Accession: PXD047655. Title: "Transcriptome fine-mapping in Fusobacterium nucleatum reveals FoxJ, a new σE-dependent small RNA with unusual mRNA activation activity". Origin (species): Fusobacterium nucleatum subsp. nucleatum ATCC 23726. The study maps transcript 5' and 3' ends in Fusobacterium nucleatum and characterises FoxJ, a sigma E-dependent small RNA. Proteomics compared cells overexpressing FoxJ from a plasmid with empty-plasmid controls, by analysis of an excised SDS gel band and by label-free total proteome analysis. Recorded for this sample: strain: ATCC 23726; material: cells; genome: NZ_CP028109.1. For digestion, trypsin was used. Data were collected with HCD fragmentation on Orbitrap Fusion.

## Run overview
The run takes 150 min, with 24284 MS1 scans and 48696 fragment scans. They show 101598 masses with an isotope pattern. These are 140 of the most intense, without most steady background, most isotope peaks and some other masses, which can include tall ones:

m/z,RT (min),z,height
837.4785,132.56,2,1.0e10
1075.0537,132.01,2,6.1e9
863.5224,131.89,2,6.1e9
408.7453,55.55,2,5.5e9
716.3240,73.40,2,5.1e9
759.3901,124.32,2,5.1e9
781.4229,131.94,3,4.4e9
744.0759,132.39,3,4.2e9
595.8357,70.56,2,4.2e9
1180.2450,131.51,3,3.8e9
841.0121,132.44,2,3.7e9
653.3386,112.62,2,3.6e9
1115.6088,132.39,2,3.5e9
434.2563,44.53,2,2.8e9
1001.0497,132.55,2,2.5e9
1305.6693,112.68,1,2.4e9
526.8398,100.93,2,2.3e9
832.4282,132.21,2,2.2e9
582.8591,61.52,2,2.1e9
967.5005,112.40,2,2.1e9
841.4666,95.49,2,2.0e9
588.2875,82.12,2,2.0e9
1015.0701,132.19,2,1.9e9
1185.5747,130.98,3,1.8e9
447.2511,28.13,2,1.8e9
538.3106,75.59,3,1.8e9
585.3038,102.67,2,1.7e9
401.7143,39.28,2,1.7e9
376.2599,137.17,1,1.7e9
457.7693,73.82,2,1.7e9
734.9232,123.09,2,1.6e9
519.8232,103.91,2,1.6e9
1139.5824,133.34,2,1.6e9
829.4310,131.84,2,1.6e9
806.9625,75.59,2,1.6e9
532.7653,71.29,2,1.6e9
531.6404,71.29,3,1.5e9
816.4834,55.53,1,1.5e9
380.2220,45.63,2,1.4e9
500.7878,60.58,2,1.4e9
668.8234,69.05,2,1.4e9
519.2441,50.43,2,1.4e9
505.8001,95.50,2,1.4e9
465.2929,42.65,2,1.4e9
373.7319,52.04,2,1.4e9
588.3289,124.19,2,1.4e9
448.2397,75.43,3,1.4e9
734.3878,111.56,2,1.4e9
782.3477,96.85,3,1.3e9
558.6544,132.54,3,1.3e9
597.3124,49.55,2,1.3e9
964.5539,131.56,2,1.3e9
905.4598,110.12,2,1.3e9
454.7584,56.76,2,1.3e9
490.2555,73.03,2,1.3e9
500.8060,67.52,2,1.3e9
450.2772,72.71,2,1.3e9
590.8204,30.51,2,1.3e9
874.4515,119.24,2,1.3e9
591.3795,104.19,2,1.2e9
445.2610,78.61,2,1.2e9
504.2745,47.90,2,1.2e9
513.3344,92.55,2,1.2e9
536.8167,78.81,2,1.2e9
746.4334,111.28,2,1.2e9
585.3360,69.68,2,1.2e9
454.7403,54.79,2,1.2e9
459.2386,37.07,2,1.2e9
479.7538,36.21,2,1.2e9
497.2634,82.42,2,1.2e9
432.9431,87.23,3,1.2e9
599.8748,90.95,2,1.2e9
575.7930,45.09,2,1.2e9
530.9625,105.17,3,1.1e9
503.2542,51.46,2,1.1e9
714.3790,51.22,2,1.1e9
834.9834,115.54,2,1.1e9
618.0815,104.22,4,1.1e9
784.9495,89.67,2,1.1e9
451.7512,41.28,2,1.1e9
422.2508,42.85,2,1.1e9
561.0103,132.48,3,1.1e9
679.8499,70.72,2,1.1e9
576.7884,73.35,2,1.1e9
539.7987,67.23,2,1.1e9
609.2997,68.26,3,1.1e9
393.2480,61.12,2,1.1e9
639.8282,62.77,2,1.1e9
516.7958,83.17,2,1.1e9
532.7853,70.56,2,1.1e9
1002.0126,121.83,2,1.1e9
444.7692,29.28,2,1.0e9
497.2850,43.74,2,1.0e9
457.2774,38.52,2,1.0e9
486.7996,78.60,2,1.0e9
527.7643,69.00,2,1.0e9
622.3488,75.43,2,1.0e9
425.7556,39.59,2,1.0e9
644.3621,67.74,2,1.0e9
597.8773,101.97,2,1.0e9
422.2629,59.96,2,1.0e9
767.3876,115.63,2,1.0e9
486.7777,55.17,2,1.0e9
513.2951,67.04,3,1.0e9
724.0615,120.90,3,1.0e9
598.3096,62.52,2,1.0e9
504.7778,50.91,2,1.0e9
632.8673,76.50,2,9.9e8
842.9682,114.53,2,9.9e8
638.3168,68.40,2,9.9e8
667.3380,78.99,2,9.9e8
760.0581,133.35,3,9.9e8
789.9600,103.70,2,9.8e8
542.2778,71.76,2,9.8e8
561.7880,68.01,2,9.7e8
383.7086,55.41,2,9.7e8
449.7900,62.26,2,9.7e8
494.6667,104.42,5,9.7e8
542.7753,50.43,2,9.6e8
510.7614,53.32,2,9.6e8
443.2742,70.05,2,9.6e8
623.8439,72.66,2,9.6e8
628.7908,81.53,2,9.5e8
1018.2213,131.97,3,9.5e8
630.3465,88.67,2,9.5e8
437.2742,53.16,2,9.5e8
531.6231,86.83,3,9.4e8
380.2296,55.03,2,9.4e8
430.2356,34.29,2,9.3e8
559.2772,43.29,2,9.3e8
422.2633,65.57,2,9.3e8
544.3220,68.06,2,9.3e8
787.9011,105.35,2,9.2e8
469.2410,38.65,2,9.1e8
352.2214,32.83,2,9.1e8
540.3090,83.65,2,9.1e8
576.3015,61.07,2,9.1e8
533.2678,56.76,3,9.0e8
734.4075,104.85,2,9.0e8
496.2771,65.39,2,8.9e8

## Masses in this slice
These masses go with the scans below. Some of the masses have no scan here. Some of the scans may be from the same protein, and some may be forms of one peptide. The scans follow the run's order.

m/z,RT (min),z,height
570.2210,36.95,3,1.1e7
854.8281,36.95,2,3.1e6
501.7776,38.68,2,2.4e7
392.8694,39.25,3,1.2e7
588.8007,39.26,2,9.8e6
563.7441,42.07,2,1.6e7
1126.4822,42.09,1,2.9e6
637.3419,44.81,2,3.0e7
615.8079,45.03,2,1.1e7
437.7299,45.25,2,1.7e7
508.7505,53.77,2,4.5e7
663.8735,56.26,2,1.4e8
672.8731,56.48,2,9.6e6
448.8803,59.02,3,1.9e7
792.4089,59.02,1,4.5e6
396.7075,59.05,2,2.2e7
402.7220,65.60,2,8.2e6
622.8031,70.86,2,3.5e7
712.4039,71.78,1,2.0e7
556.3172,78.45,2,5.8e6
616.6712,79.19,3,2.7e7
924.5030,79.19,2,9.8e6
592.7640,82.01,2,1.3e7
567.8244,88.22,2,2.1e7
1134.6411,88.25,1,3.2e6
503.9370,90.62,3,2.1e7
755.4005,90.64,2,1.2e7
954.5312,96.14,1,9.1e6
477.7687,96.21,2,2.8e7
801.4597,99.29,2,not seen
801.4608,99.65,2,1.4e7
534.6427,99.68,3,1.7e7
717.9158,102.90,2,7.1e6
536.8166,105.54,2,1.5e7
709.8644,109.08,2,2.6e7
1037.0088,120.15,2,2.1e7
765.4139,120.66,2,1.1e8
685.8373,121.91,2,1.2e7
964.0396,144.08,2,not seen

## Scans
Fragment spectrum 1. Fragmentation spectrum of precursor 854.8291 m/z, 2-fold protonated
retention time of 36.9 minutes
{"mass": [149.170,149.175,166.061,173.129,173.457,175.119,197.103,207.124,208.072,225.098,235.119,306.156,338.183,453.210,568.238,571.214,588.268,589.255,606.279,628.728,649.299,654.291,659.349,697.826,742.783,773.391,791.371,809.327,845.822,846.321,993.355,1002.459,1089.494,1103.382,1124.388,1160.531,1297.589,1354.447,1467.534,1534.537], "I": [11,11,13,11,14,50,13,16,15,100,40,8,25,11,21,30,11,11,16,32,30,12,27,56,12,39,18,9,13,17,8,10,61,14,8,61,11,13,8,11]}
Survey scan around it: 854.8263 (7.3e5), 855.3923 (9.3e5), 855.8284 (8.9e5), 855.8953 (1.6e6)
ID: SHLDDMC[Carbamidomethyl]EDC[Carbamidomethyl]RDR (99%)
Assignments: 225.098 b2+ | 175.119 y1+ | 628.728 y9++ | 571.214 y8++ | 338.183 b3+ | 568.238 b5+ | 846.321 p-NH3++ | 606.279 y4+ | 1103.382 b9+ | 197.103 a2+ | 1354.447 y10-NH3+ | 845.822 p-H2O++ | 742.783 y11++ | 1534.537 b12+ | 588.268 y4-H2O+ | 453.210 b4+ | 589.255 y4-NH3+ | 1467.534 y11-NH3+ | 1124.388 y8-NH3+ | 993.355 y7-NH3+
Probable second peptide in the scan: SLDPHASNDNPSSNVR (2+), giving 659.349 y6+ | 773.391 y7+ | 1002.459 y9+ | 1089.494 y10+ | 1160.531 y11+ | 1297.589 y12+

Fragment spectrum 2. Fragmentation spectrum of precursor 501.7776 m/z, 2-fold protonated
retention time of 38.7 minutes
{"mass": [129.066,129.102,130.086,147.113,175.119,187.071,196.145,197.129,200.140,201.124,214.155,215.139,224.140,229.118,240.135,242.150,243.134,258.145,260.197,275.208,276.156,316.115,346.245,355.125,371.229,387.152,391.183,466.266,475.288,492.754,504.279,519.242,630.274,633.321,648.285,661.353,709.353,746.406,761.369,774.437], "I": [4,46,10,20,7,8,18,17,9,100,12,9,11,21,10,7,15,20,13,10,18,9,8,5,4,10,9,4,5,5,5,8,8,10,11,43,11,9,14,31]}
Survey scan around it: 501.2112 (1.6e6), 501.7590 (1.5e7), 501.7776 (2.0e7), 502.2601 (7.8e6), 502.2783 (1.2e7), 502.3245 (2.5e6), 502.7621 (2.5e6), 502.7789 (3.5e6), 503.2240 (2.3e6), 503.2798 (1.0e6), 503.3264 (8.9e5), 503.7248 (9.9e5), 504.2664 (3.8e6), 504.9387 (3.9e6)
ID: DIIGEEAKK (99%)
Assignments: 201.124 a2+ | 129.102 y1-H2O+ | 661.353 y6+ | 774.437 y7+ | 229.118 b2+ | 147.113 y1+ | 130.086 y1-NH3+ | 387.152 GEEA internal | 275.208 y2+ | 200.140 AK internal | 316.115 GEE internal | 346.245 y3+ | 187.071 GE internal | 475.288 y4+
Probable second peptide in the scan: QLLEQDEK (2+), giving 242.150 b2+ | 276.156 y2+ | 391.183 y3+ | 519.242 y4+ | 648.285 y5+ | 761.369 y6+

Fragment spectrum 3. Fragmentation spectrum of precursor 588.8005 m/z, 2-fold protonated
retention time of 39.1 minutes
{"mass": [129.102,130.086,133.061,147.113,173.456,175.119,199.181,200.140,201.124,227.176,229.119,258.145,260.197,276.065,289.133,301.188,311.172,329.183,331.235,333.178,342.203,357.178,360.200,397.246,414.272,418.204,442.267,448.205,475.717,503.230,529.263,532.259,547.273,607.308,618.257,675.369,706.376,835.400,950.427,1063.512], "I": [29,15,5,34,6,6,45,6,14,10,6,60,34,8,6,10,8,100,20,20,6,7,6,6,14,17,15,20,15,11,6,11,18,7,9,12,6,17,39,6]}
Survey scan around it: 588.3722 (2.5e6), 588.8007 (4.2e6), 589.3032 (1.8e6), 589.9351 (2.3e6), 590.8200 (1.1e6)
ID: LLDC[Carbamidomethyl]KVDGEK (99%)
Assignments: 329.183 y6-H2O++ | 258.145 y2-H2O+ | 199.181 a2+ | 950.427 y8+ | 147.113 y1+ | 129.102 y1-H2O+ | 448.205 y4+ | 333.178 y3+ | 547.273 y5+ | 835.400 y7+ | 418.204 y7++ | 475.717 y8++ | 130.086 y1-NH3+ | 201.124 LD-CO internal | 675.369 y6+ | 532.259 y9++ | 503.230 DC[Carbamidomethyl]KV internal | 227.176 b2+ | 276.065 DC[Carbamidomethyl] internal | 529.263 y5-H2O+ | 1063.512 y9+ | 289.133 C[Carbamidomethyl]K internal | 342.203 b3+ | 229.119 LD internal

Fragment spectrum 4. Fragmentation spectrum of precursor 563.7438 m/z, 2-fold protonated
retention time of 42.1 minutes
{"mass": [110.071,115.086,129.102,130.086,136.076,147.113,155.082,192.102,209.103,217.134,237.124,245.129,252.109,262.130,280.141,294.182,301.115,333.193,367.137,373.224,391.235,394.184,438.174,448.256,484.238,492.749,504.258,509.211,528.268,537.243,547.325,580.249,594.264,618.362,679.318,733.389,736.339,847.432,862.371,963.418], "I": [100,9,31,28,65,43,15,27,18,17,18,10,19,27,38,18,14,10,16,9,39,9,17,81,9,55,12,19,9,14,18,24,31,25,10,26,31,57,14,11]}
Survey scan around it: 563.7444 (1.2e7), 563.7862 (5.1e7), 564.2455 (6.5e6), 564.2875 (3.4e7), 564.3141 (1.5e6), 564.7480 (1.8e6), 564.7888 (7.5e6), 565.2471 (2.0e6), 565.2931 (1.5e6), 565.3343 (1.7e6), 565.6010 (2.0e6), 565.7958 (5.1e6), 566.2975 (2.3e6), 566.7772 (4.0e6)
ID: YTDNEGNWK (99%)
Assignments: 136.076 imm(Y) | 147.113 y1+ | 129.102 y1-H2O+ | 130.086 y1-NH3+ | 237.124 a2+ | 862.371 y7+ | 504.258 y4+ | 963.418 y8+ | 333.193 y2+
Probable second peptide in the scan: AAHNDAVGPFK (2+), giving 280.141 b3+ | 294.182 y2+ | 391.235 y3+ | 394.184 b4+ | 448.256 y4+ | 509.211 b5+ | 547.325 y5+ | 580.249 b6+ | 618.362 y6+ | 679.318 b7+ | 733.389 y7+ | 736.339 b8+ | 847.432 y8+

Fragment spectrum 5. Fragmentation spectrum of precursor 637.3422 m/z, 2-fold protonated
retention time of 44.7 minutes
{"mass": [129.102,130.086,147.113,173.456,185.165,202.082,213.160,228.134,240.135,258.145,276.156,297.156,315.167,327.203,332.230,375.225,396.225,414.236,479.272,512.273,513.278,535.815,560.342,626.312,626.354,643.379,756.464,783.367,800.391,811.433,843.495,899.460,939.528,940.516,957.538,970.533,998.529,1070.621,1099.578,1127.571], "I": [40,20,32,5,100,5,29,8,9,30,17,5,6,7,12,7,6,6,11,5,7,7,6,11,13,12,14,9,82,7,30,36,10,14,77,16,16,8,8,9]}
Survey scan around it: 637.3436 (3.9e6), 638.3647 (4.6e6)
ID: RGIGEATDVVEK (90%)
Assignments: 800.391 b8+ | 129.102 y1-H2O+ | 899.460 b9+ | 147.113 y1+ | 258.145 y2-H2O+ | 130.086 y1-NH3+ | 276.156 y2+ | 998.529 b10+ | 970.533 a10+ | 1127.571 b11+ | 783.367 b8-NH3+ | 228.134 GIG internal | 1099.578 a11+ | 375.225 y3+ | 513.278 b5+

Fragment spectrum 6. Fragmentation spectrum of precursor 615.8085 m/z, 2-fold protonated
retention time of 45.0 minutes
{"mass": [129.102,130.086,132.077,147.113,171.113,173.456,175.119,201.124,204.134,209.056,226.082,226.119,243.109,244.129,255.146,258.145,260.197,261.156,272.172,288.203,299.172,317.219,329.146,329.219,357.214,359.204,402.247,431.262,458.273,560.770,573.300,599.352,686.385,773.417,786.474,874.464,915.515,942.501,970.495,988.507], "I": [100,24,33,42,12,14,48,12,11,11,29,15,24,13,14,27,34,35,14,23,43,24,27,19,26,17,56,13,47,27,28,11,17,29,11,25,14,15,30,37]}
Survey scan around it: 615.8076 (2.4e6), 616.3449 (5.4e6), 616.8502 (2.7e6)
ID: NQNTSLDVSPR (99%)
Assignments: 175.119 y1+ | 458.273 y4+ | 988.507 y9+ | 970.495 y9-H2O+ | 226.082 b2-NH3+ | 773.417 y7+ | 573.300 y5+ | 874.464 y8+ | 243.109 b2+ | 359.204 y3+ | 686.385 y6+ | 272.172 y2+ | 255.146 y2-NH3+

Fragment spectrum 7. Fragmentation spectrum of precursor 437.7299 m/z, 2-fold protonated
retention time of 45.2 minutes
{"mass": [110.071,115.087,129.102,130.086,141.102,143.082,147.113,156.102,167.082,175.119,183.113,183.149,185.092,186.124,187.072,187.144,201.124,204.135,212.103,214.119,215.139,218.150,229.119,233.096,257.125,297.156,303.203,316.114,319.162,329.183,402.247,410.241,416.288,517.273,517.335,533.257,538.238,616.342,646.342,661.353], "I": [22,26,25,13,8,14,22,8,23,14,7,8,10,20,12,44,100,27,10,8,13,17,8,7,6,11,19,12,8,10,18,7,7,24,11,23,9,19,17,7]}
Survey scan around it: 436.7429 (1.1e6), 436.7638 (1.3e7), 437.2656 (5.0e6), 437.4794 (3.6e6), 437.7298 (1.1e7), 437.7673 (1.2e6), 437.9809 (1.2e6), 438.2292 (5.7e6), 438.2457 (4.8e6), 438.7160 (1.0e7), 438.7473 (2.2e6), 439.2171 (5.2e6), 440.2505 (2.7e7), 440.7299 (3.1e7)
Relative to scan 2, the neutral mass is about 128.10 Da lighter. Recurring here: that scan's b2+ and y1+. Moved by the same mass: that scan's y3+ to 218.150 (y2+ here), y6+ to 533.257 (y5+ here), y7+ to 646.342 (y6+ here).
ID: DIIGEEAK (70%)
Assignments: 201.124 a2+ | 129.102 y1-H2O+ | 533.257 y5+ | 147.113 y1+ | 218.150 y2+ | 646.342 y6+ | 130.086 y1-NH3+ | 316.114 GEE internal | 329.183 y3-H2O+ | 229.119 b2+
Probable second peptide in the scan: AANVTLVGK (2+), giving 143.082 b2+ | 204.135 y2+ | 257.125 b3+ | 303.203 y3+ | 416.288 y4+ | 517.335 y5+

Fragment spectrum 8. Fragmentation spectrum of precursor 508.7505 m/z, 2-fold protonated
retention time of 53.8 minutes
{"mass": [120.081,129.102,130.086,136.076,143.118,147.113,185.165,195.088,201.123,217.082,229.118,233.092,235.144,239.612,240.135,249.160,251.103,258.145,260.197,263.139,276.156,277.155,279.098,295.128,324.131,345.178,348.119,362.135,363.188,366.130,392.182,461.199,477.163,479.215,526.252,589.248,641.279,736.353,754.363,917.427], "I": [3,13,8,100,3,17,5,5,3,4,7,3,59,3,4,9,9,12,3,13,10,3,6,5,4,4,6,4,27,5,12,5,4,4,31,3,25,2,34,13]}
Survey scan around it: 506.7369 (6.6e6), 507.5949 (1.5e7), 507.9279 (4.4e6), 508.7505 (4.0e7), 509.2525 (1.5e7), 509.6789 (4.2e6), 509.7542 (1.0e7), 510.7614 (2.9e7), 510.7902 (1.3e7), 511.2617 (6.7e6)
ID: VYIDYSEK (99%)
Assignments: 136.076 imm(Y) | 235.144 a2+ | 754.363 y6+ | 526.252 y4+ | 363.188 y3+ | 641.279 y5+ | 147.113 y1+ | 917.427 y7+ | 129.102 y1-H2O+ | 263.139 b2+ | 392.182 YID internal | 258.145 y2-H2O+ | 276.156 y2+ | 251.103 YS internal | 249.160 YI-CO internal | 130.086 y1-NH3+ | 229.118 ID internal | 348.119 DYS-H2O internal | 279.098 DY internal | 366.130 DYS internal | 217.082 SE internal | 345.178 y3-H2O+ | 479.215 IDYS internal | 277.155 YI internal | 233.092 YS-H2O internal | 201.123 ID-CO internal | 736.353 y6-H2O+

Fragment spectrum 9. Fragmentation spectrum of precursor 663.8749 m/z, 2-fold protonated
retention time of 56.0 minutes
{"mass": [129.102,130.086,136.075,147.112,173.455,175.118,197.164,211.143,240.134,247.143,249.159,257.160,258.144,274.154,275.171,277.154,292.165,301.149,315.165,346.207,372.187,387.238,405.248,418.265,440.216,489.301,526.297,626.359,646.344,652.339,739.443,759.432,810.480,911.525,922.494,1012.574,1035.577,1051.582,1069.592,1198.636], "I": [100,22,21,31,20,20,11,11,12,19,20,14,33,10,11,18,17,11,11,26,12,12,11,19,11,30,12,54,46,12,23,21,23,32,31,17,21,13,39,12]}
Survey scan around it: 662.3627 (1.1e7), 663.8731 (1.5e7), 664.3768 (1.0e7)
ID: KYIYISNVAQK (99%)
Assignments: 129.102 y1-H2O+ | 646.344 y6+ | 258.144 y2-NH3+ | 922.494 y8+ | 147.112 y1+ | 346.207 y3+ | 130.086 y1-NH3+ | 1035.577 y9+ | 136.075 imm(Y) | 759.432 y7+ | 292.165 b2+ | 257.160 y2-H2O+ | 1198.636 y10+ | 372.187 SNVA internal | 387.238 b3-H2O+ | 301.149 SNV internal | 275.171 y2+ | 315.165 y6-NH3++ | 405.248 b3+ | 440.216 YIY internal | 274.154 b2-H2O+

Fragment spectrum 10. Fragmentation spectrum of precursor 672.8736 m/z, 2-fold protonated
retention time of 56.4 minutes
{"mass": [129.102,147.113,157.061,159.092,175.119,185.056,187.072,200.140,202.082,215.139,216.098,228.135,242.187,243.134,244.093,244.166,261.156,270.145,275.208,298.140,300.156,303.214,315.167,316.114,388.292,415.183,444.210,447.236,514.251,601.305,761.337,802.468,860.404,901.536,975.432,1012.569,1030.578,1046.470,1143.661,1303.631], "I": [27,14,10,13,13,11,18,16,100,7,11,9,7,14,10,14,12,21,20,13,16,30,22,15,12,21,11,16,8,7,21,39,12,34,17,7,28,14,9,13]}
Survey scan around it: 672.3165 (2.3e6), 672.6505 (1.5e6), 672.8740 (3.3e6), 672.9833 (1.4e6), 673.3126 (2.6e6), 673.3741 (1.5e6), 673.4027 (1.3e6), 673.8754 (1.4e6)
ID: SNIEVGEEVIKK (99%)
Assignments: 202.082 b2+ | 802.468 y7+ | 901.536 y8+ | 1030.578 y9+ | 129.102 y1-H2O+ | 315.167 b3+ | 415.183 EVGE internal | 275.208 y2+ | 187.072 GE internal | 200.140 NI-CO internal | 316.114 GEE internal | 243.134 IE internal | 147.113 y1+ | 298.140 b3-NH3+ | 388.292 y3+ | 185.056 b2-NH3+ | 444.210 b4+ | 228.135 NI internal | 1143.661 y10+ | 215.139 IE-CO internal | 1012.569 y9-H2O+ | 242.187 IK internal

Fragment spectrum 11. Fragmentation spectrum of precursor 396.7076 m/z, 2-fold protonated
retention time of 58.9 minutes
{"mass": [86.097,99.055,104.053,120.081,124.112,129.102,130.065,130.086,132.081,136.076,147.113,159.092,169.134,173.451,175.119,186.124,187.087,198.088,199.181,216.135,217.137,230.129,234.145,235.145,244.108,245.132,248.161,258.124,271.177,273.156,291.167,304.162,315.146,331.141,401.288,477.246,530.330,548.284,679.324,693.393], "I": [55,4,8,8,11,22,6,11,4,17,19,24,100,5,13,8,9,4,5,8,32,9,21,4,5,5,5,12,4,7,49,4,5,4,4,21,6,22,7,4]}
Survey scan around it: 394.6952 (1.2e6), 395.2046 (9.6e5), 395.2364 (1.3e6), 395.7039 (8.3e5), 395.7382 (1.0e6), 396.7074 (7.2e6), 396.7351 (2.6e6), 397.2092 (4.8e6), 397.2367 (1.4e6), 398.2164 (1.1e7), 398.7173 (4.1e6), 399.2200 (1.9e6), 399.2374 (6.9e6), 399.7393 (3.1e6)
ID: LMAWGSK (99%)
Assignments: 86.097 imm(L/I) | 291.167 y3+ | 217.137 a2+ | 159.092 imm(W) | 548.284 y5+ | 129.102 y1-H2O+ | 477.246 y4+ | 234.145 y2+ | 147.113 y1+ | 258.124 AW internal | 130.086 y1-NH3+ | 230.129 AW-CO internal | 104.053 imm(M) | 216.135 y2-H2O+ | 679.324 y6+ | 273.156 y3-H2O+ | 315.146 AWG internal | 245.132 b2+ | 244.108 WG internal | 331.141 WGS internal

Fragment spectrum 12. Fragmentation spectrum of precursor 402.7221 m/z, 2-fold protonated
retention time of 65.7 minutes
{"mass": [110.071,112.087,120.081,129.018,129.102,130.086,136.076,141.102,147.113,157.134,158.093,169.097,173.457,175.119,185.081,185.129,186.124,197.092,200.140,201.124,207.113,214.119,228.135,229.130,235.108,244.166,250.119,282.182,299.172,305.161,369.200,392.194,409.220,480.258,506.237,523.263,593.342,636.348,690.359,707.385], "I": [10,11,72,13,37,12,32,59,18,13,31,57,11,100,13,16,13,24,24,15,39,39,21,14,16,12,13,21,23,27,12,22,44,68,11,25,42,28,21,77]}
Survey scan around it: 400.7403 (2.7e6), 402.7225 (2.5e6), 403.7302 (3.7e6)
ID: PAINYAR (99%)
Assignments: 175.119 y1+ | 707.385 y6+ | 141.102 a2+ | 169.097 b2+ | 409.220 y3+ | 207.113 YA-CO internal | 136.076 imm(Y) | 158.093 y1-NH3+ | 636.348 y5+ | 523.263 y4+ | 200.140 IN-CO internal | 299.172 AIN internal | 392.194 y3-NH3+ | 228.135 IN internal | 282.182 b3+ | 690.359 y6-NH3+ | 235.108 YA internal | 185.129 AI internal | 229.130 y2-NH3+ | 157.134 AI-CO internal | 506.237 y4-NH3+ | 112.087 imm(R-NH3)

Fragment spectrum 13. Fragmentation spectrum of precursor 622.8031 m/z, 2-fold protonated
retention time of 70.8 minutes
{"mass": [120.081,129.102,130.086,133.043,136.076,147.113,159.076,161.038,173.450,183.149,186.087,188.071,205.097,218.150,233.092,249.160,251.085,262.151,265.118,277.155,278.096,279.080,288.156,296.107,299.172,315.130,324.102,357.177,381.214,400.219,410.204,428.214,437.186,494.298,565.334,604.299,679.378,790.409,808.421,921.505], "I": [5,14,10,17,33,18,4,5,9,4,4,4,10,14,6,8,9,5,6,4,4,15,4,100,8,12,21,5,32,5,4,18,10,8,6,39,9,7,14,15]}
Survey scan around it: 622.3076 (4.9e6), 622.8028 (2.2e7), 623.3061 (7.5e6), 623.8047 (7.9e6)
ID: C[Carbamidomethyl]YLENAIYAK (99%)
Assignments: 296.107 a2+ | 136.076 imm(Y) | 381.214 y3+ | 324.102 b2+ | 147.113 y1+ | 428.214 LENA internal | 133.043 a1+ | 921.505 y8+ | 129.102 y1-H2O+ | 218.150 y2+ | 808.421 y7+ | 315.130 ENA internal | 437.186 b3+ | 130.086 y1-NH3+ | 679.378 y6+ | 494.298 y4+ | 299.172 NAI internal | 249.160 YL-CO internal | 790.409 y7-H2O+ | 565.334 y5+ | 357.177 LEN internal | 277.155 YL internal | 186.087 NA internal

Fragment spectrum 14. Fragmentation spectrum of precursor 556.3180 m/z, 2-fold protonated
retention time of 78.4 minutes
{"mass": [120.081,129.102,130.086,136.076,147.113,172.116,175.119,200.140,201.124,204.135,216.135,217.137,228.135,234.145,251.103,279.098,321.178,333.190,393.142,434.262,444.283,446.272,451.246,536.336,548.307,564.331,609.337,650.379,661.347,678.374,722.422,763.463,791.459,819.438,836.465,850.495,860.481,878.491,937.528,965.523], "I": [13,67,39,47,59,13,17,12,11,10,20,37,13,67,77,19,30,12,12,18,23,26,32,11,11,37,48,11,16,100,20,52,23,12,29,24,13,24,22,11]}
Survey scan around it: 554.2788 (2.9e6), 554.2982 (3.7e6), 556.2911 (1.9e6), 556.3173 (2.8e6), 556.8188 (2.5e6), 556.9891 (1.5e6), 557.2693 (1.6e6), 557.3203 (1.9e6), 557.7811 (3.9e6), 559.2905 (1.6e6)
ID: RFFLNLSSK (99%)
Assignments: 678.374 b5+ | 234.145 y2+ | 129.102 y1-H2O+ | 147.113 y1+ | 763.463 a6+ | 130.086 y1-NH3+ | 564.331 b4+ | 451.246 b3+ | 321.178 y3+ | 850.495 a7+ | 878.491 b7+ | 791.459 b6+ | 937.528 a8+ | 216.135 y2-H2O+ | 434.262 y4+ | 661.347 b5-NH3+ | 228.135 LN internal | 120.081 imm(F) | 860.481 b7-H2O+ | 200.140 LN-CO internal | 201.124 LS internal | 548.307 y5+ | 536.336 a4+ | 965.523 b8+ | 650.379 a5+

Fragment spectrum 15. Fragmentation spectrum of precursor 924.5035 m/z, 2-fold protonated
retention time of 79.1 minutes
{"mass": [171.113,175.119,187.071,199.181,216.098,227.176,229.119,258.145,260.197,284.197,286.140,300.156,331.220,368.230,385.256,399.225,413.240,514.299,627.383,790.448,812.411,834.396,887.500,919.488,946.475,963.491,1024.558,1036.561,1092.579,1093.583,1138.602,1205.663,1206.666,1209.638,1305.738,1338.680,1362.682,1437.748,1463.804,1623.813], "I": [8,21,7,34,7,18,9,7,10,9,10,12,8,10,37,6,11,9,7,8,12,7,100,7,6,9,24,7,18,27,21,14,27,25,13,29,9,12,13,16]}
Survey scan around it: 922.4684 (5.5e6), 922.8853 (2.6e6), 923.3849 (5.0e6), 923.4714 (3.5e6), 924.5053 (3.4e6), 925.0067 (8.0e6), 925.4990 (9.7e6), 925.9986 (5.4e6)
ID: LGSQGTVLGGGRYDNLLK (90%)
Assignments: 1092.579 y10+ | 1205.663 y11+ | 260.197 y2+ | 171.113 b2+ | 258.145 b3+
Probable second peptide in the scan: LIGEVEANHPYLEPIR (2+), giving 175.119 y1+ | 227.176 b2+ | 284.197 b3+ | 385.256 y3+ | 413.240 b4+ | 514.299 y4+ | 627.383 y5+ | 790.448 y6+ | 887.500 y7+ | 963.491 b9+ | 1024.558 y8+ | 1138.602 y9+ | 1209.638 y10+ | 1338.680 y11+ | 1437.748 y12+ | 1623.813 y14+

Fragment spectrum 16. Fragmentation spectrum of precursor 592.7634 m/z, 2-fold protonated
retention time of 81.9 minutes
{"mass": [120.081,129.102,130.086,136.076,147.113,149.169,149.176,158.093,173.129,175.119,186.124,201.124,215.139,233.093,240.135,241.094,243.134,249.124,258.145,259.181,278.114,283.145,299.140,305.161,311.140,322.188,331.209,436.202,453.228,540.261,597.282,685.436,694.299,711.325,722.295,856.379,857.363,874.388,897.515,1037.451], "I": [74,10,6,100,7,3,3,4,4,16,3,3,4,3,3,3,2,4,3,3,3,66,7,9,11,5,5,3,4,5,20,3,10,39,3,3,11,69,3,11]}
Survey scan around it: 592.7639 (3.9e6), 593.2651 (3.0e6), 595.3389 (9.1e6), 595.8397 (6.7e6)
ID: FYYNGSMFR (99%)
Assignments: 136.076 imm(Y) | 120.081 imm(F) | 874.388 y7+ | 283.145 a2+ | 711.325 y6+ | 597.282 y5+ | 175.119 y1+ | 1037.451 y8+ | 311.140 b2+ | 857.363 y7-NH3+ | 694.299 y6-NH3+ | 305.161 y2-NH3+ | 540.261 y4+ | 322.188 y2+ | 158.093 y1-NH3+ | 453.228 y3+ | 436.202 y3-NH3+ | 278.114 YN internal | 856.379 y7-H2O+

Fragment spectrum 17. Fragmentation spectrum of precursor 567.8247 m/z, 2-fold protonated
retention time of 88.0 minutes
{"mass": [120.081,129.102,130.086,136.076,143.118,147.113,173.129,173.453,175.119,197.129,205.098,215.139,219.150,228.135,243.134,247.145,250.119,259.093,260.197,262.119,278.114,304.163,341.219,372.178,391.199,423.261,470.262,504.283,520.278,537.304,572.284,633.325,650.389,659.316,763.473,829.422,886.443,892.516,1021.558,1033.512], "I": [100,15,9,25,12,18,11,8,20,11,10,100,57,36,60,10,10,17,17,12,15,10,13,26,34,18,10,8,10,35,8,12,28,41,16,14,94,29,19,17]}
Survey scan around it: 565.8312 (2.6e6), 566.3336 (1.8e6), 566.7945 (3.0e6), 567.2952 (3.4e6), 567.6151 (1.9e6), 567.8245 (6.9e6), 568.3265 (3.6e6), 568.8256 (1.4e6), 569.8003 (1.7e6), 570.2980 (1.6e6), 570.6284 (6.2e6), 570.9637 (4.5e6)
ID: IEEIINYIK (99%)
Assignments: 215.139 a2+ | 243.134 b2+ | 228.135 IN internal | 537.304 y4+ | 391.199 INY internal | 892.516 y7+ | 650.389 y5+ | 372.178 b3+ | 136.076 imm(Y) | 1021.558 y8+ | 147.113 y1+ | 423.261 y3+ | 260.197 y2+ | 259.093 EE internal | 763.473 y6+ | 278.114 NY internal | 129.102 y1-H2O+ | 341.219 IIN internal | 250.119 NY-CO internal | 470.262 EIIN internal | 520.278 y4-NH3+ | 130.086 y1-NH3+ | 504.283 IINY internal
Probable second peptide in the scan: VFGGISFYSR (2+), giving 175.119 y1+ | 247.145 b2+ | 572.284 y4+ | 659.316 y5+ | 829.422 y7+ | 886.443 y8+ | 1033.512 y9+

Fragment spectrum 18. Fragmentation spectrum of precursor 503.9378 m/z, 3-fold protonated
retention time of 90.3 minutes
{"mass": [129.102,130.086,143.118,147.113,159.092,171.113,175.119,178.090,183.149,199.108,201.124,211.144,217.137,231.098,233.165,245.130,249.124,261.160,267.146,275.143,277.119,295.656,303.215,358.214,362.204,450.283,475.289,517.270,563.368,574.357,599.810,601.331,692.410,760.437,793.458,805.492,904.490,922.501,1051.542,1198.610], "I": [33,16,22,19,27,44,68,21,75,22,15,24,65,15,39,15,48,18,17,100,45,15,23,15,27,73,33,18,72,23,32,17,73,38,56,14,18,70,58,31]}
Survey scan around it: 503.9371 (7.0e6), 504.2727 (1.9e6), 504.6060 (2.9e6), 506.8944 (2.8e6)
ID: TPIFEETELFKR (99%)
Assignments: 183.149 PI-CO internal | 692.410 y5+ | 450.283 y3+ | 563.368 y4+ | 922.501 y7+ | 175.119 y1+ | 1051.542 y8+ | 793.458 y6+ | 249.124 FE-CO internal | 277.119 FE internal | 171.113 a2+ | 233.165 IF-CO internal | 599.810 y9++ | 1198.610 y9+ | 211.144 PI internal | 303.215 y2+ | 199.108 b2+ | 904.490 y7-H2O+ | 517.270 y8-H2O++ | 261.160 IF internal | 231.098 ET internal | 358.214 PIF internal
Probable second peptide in the scan: MIWVIGGTK (2+), giving 147.113 y1+ | 245.130 b2+ | 362.204 y4+ | 475.289 y5+ | 574.357 y6+ | 760.437 y7+

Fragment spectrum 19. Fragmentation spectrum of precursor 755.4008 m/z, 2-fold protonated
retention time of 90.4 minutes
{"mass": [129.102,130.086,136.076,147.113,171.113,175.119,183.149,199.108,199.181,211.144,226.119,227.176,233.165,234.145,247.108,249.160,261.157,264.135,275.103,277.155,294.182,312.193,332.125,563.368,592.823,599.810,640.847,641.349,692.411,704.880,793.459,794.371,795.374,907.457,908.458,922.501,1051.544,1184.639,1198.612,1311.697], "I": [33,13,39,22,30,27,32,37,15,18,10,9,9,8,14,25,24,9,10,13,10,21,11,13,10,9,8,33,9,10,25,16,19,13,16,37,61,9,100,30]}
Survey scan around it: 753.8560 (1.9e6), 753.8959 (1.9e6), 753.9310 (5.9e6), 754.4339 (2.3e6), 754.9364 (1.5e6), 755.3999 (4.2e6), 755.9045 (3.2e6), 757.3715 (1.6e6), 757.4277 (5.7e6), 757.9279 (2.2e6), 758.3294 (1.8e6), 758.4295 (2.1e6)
The same neutral mass as scan 18, in a different charge state and at about the same time. Recurring here: scan 18's y1+, y4+, y5+, y6+, y7+, y8+, y9+ and y9++.
ID: TPIFEETELFKR (99%)
Assignments: 1198.612 y9+ | 1051.544 y8+ | 922.501 y7+ | 199.108 b2+ | 183.149 PI-CO internal | 1311.697 y10+ | 171.113 a2+ | 175.119 y1+ | 793.459 y6+ | 312.193 b3+ | 211.144 PI internal | 563.368 y4+ | 704.880 y11++ | 294.182 b3-H2O+ | 692.411 y5+ | 599.810 y9++

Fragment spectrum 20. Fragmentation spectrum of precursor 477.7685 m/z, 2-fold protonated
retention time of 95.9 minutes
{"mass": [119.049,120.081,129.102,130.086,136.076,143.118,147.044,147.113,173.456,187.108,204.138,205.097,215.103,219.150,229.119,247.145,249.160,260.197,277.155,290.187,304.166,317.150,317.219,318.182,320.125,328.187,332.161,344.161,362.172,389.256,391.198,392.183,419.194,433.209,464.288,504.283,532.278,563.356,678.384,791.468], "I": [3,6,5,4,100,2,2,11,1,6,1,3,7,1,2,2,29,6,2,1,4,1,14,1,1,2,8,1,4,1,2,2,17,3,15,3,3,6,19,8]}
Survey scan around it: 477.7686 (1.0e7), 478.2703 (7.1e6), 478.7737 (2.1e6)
ID: YLDVFGIK (99%)
Assignments: 136.076 imm(Y) | 249.160 a2+ | 678.384 y6+ | 419.194 DVFG internal | 464.288 y4+ | 317.219 y3+ | 147.113 y1+ | 791.468 y7+ | 215.103 DV internal | 563.356 y5+ | 187.108 DV-CO internal | 120.081 imm(F) | 260.197 y2+ | 129.102 y1-H2O+ | 362.172 DVF internal | 130.086 y1-NH3+ | 304.166 VFG internal | 205.097 FG internal | 277.155 b2+ | 229.119 LD internal | 328.187 LDV internal | 247.145 VF internal | 392.183 b3+ | 318.182 FGI internal | 219.150 VF-CO internal

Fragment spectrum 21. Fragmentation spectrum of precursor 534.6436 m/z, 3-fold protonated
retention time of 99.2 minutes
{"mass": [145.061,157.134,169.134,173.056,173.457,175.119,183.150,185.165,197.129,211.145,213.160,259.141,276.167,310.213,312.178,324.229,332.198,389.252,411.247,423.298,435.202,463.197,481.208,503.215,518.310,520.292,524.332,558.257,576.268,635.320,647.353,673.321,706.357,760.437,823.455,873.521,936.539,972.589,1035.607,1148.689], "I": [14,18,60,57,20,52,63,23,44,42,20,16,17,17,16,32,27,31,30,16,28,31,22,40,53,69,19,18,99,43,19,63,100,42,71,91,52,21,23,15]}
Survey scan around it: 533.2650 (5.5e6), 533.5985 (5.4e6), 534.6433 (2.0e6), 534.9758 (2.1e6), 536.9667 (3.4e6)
ID: DGAPILVLGGNALVHR (99%)
Assignments: 823.455 y8+ | 173.056 b2+ | 518.310 y10++ | 175.119 y1+ | 936.539 y9+ | 324.229 PIL internal | 411.247 y3+ | 1035.607 y10+ | 524.332 y4+ | 423.298 PILV internal | 312.178 y2+ | 1148.689 y11+ | 145.061 a2+

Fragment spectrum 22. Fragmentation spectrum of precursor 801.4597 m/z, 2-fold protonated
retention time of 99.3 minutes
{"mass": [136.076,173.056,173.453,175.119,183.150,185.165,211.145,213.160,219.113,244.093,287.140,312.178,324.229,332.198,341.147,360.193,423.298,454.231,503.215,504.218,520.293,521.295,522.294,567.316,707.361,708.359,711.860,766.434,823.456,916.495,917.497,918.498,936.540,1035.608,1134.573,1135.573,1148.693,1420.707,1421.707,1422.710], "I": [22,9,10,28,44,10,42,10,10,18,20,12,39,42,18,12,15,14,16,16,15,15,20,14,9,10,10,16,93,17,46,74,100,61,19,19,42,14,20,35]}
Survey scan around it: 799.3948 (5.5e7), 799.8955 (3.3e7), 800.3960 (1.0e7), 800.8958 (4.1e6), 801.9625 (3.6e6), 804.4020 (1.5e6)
Same neutral mass as scan 21, in a different charge state and at about the same time. Shared peaks include that scan's b2+, y1+, y2+, y8+, y9+, y10+ and y11+.
ID: DGAPILVLGGNALVHR (99%)
Assignments: 936.540 y9+ | 823.456 y8+ | 1035.608 y10+ | 183.150 PI-CO internal | 211.145 PI internal | 1148.693 y11+ | 324.229 PIL internal | 175.119 y1+ | 244.093 b3+ | 341.147 b4+ | 766.434 y7+ | 423.298 PILV internal | 454.231 b5+ | 567.316 b6+ | 312.178 y2+ | 213.160 LV internal | 185.165 LV-CO internal | 173.056 b2+

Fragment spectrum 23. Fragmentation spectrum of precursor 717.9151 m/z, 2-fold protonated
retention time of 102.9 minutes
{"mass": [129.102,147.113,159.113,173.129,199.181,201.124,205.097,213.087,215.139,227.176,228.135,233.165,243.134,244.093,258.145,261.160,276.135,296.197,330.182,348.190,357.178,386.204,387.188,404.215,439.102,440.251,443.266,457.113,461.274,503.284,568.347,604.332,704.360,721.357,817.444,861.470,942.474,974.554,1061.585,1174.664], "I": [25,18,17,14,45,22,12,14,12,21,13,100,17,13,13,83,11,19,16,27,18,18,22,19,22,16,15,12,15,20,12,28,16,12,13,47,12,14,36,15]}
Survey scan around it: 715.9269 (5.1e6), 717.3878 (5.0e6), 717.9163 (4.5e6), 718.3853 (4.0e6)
ID: IFISLGSITVQEK (99%)
Assignments: 233.165 a2+ | 261.160 b2+ | 861.470 y8+ | 1061.585 y10+ | 604.332 y5+ | 348.190 FIS internal | 129.102 y1-H2O+ | 201.124 IS internal | 387.188 y3-NH3+ | 503.284 y4+ | 404.215 y3+ | 357.178 VQE internal | 386.204 y3-H2O+ | 147.113 y1+ | 330.182 FIS-H2O internal | 1174.664 y11+ | 443.266 b4-H2O+ | 461.274 b4+ | 173.129 IS-CO internal | 974.554 y9+ | 258.145 y2-H2O+ | 228.135 VQ internal | 215.139 IT internal

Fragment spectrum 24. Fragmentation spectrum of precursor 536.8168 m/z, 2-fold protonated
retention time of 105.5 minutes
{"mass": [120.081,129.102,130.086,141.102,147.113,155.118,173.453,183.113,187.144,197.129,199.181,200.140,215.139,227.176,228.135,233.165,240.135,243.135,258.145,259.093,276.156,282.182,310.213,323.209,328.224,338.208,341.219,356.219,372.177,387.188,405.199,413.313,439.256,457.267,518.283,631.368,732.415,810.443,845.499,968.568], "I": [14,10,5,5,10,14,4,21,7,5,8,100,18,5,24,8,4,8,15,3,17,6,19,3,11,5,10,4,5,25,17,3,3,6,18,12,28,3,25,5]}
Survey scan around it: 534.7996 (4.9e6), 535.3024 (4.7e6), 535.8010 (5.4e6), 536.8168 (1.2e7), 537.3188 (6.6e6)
ID: NLLTLIEEK (98%)
Assignments: 200.140 a2+ | 732.415 y6+ | 387.188 y3-H2O+ | 845.499 y7+ | 228.135 b2+ | 310.213 LLT-H2O internal | 215.139 LT internal | 518.283 y4+ | 276.156 y2+ | 405.199 y3+ | 258.145 y2-H2O+ | 631.368 y5+ | 328.224 LLT internal | 147.113 y1+ | 129.102 y1-H2O+ | 341.219 b3+ | 199.181 LL-CO internal | 243.135 IE internal | 187.144 LT-CO internal | 457.267 TLIE internal | 197.129 LT-H2O internal | 338.208 LIE-H2O internal | 130.086 y1-NH3+ | 227.176 LL internal | 372.177 IEE internal | 356.219 LIE internal | 259.093 EE internal | 323.209 b3-H2O+

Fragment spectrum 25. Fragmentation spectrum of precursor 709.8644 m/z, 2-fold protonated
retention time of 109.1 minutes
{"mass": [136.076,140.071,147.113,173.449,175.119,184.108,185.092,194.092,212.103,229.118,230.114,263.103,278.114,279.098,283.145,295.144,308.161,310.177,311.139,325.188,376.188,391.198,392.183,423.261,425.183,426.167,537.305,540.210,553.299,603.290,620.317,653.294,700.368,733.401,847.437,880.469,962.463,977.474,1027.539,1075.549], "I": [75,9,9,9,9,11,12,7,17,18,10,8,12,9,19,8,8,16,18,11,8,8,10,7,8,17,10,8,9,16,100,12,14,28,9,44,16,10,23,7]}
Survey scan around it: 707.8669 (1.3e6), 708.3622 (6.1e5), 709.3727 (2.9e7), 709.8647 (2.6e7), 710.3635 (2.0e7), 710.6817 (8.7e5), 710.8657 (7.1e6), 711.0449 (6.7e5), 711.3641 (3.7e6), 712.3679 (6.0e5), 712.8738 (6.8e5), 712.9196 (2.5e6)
ID: LDYFFIPAYNR (90%)
Assignments: 620.317 y5+ | 136.076 imm(Y) | 880.469 y7+ | 733.401 y6+ | 1027.539 y8+ | 283.145 YF-CO internal | 311.139 YF internal | 229.118 b2+ | 426.167 DYF internal | 603.290 y5-NH3+ | 278.114 YN internal | 392.183 b3+ | 279.098 DY internal | 175.119 y1+ | 295.144 FF internal
Probable second peptide in the scan: QTLIDFYNLYK (2+), giving 147.113 y1+ | 230.114 b2+ | 310.177 y2+ | 423.261 y3+ | 537.305 y4+ | 700.368 y5+ | 847.437 y6+ | 962.463 y7+ | 1075.549 y8+

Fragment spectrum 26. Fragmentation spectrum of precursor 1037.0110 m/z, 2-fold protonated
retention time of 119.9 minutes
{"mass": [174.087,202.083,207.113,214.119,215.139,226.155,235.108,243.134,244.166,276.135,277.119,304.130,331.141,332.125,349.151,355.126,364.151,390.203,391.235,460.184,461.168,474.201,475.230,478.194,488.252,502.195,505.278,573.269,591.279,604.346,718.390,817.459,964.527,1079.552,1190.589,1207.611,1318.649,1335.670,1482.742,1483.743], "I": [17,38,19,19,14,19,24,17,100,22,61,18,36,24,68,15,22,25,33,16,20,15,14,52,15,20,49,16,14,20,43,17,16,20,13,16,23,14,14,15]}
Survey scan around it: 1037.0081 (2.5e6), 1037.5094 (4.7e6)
ID: NSFELFQQDFVNVNFPK (99%)
Assignments: 244.166 y2+ | 349.151 b3+ | 277.119 FE internal | 478.194 b4+ | 505.278 y4+ | 718.390 y6+ | 202.083 b2+ | 331.141 b3-H2O+ | 391.235 y3+ | 390.203 FEL internal | 332.125 b3-NH3+ | 235.108 SF internal | 1318.649 y11-NH3+ | 364.151 SFE internal | 276.135 FQ internal | 604.346 y5+ | 461.168 b4-NH3+ | 1079.552 y9+ | 214.119 VN internal | 207.113 SF-CO internal | 226.155 y2-H2O+ | 243.134 EL internal | 174.087 a2+ | 817.459 y7+ | 964.527 y8+ | 573.269 b5-H2O+ | 460.184 b4-H2O+ | 1207.611 y10+ | 1483.743 y12+ isotope | 488.252 y4-NH3+ | 475.230 NVNF internal | 1482.742 y12+ | 1335.670 y11+ | 591.279 b5+ | 215.139 EL-CO internal | 1190.589 y10-NH3+

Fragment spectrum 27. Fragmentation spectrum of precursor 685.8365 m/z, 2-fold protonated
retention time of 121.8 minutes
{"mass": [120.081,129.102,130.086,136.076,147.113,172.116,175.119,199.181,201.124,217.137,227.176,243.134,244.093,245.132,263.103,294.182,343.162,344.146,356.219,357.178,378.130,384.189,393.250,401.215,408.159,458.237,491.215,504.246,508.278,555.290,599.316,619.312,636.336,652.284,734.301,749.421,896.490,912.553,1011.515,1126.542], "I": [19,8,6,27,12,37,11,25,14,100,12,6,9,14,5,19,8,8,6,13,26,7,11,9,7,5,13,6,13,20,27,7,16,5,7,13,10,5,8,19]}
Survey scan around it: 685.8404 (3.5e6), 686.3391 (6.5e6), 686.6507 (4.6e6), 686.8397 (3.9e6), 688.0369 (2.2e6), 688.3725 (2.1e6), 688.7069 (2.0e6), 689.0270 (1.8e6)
ID: MLDDFIQDVFK (99%)
Assignments: 217.137 a2+ | 378.130 DDF internal | 1126.542 y9+ | 294.182 y2+ | 120.081 imm(F) | 636.336 y5+ | 245.132 b2+ | 491.215 LDDF internal | 357.178 IQD internal | 749.421 y6+ | 508.278 y4+ | 147.113 y1+ | 393.250 y3+ | 896.490 y7+ | 244.093 QD internal | 344.146 LDD internal | 129.102 y1-H2O+ | 1011.515 y8+ | 343.162 QDV internal | 619.312 y5-NH3+ | 504.246 DFIQ internal | 130.086 y1-NH3+ | 263.103 DF internal

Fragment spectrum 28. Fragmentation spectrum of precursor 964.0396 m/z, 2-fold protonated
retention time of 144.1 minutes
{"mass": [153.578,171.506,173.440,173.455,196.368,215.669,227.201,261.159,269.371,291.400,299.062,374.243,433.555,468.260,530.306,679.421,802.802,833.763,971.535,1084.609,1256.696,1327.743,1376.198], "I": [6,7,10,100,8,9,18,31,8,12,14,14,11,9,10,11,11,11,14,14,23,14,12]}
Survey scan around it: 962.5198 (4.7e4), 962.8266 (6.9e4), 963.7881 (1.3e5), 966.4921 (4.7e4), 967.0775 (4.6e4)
ID: unknown

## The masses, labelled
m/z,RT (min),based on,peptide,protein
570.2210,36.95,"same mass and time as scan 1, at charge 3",SHLDDMC[Carbamidomethyl]EDC[Carbamidomethyl]RDR,hisS
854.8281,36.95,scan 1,SHLDDMC[Carbamidomethyl]EDC[Carbamidomethyl]RDR,hisS
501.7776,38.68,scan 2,DIIGEEAKK,hisS
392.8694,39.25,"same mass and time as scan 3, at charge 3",LLDC[Carbamidomethyl]KVDGEK,hisS
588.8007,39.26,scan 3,LLDC[Carbamidomethyl]KVDGEK,hisS
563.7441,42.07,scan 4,YTDNEGNWK,Uncharacterized protein (D5RA36)
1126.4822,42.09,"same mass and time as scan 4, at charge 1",YTDNEGNWK,Uncharacterized protein (D5RA36)
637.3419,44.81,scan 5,RGIGEATDVVEK,hisS
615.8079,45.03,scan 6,NQNTSLDVSPR,"Hydrolase, alpha/beta domain protein (D5RBR0)"
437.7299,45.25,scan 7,DIIGEEAK (uncertain),"hisS, if the peptide is right"
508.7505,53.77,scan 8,VYIDYSEK,hisS
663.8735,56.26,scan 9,KYIYISNVAQK,hisS
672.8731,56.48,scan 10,SNIEVGEEVIKK,"Hydrolase, alpha/beta domain protein (D5RBR0)"
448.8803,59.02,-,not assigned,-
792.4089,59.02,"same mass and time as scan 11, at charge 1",LMAWGSK,Uncharacterized protein (D5RA36)
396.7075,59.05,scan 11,LMAWGSK,Uncharacterized protein (D5RA36)
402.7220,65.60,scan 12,PAINYAR,Uncharacterized protein (D5RA36)
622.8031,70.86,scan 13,C[Carbamidomethyl]YLENAIYAK,hisS
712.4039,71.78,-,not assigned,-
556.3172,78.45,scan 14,RFFLNLSSK,"Hydrolase, alpha/beta domain protein (D5RBR0)"
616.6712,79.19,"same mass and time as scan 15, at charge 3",LGSQGTVLGGGRYDNLLK,hisS
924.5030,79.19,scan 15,LGSQGTVLGGGRYDNLLK,hisS
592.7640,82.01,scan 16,FYYNGSMFR,hisS
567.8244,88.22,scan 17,IEEIINYIK,hisS
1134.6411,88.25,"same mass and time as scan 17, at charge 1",IEEIINYIK,hisS
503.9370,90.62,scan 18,TPIFEETELFKR,hisS
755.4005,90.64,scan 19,TPIFEETELFKR,hisS
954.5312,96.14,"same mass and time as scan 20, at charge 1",YLDVFGIK,a variant or close relative of hisS
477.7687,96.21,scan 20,YLDVFGIK,a variant or close relative of hisS
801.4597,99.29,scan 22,DGAPILVLGGNALVHR,Uncharacterized protein (D5RA36)
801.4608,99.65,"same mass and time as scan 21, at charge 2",DGAPILVLGGNALVHR,Uncharacterized protein (D5RA36)
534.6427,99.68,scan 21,DGAPILVLGGNALVHR,Uncharacterized protein (D5RA36)
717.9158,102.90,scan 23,IFISLGSITVQEK,Uncharacterized protein (D5RA36)
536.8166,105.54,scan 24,NLLTLIEEK,"Hydrolase, alpha/beta domain protein (D5RBR0)"
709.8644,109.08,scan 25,LDYFFIPAYNR,Uncharacterized protein (D5RA36)
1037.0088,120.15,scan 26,NSFELFQQDFVNVNFPK,Uncharacterized protein (D5RA36)
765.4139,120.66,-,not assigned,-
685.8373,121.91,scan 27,MLDDFIQDVFK,"Hydrolase, alpha/beta domain protein (D5RBR0)"
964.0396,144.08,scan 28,not assigned,-

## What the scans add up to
- Scans 1, 2, 3, 5, 8, 9, 13, 15, 16, 17, 18, 19 and 20: 12 peptides of Histidine--tRNA ligase (hisS, Q8RGJ5) or of its close relatives. Scan 7 may belong here too.
- Scans 4, 11, 12, 21, 22, 23, 25 and 26: 7 peptides of Uncharacterized protein (HMPREF0397_0071, D5RA36). These scans cover residues 104-114, 123-131, 134-157, 179-185 and 219-247 of its 261 residues.
- Scans 6, 10, 14, 24 and 27: 5 peptides of Hydrolase, alpha/beta domain protein (HMPREF0397_0645, D5RBR0). These scans cover residues 230-238, 264-285, 376-384 and 426-437 of its 566 residues.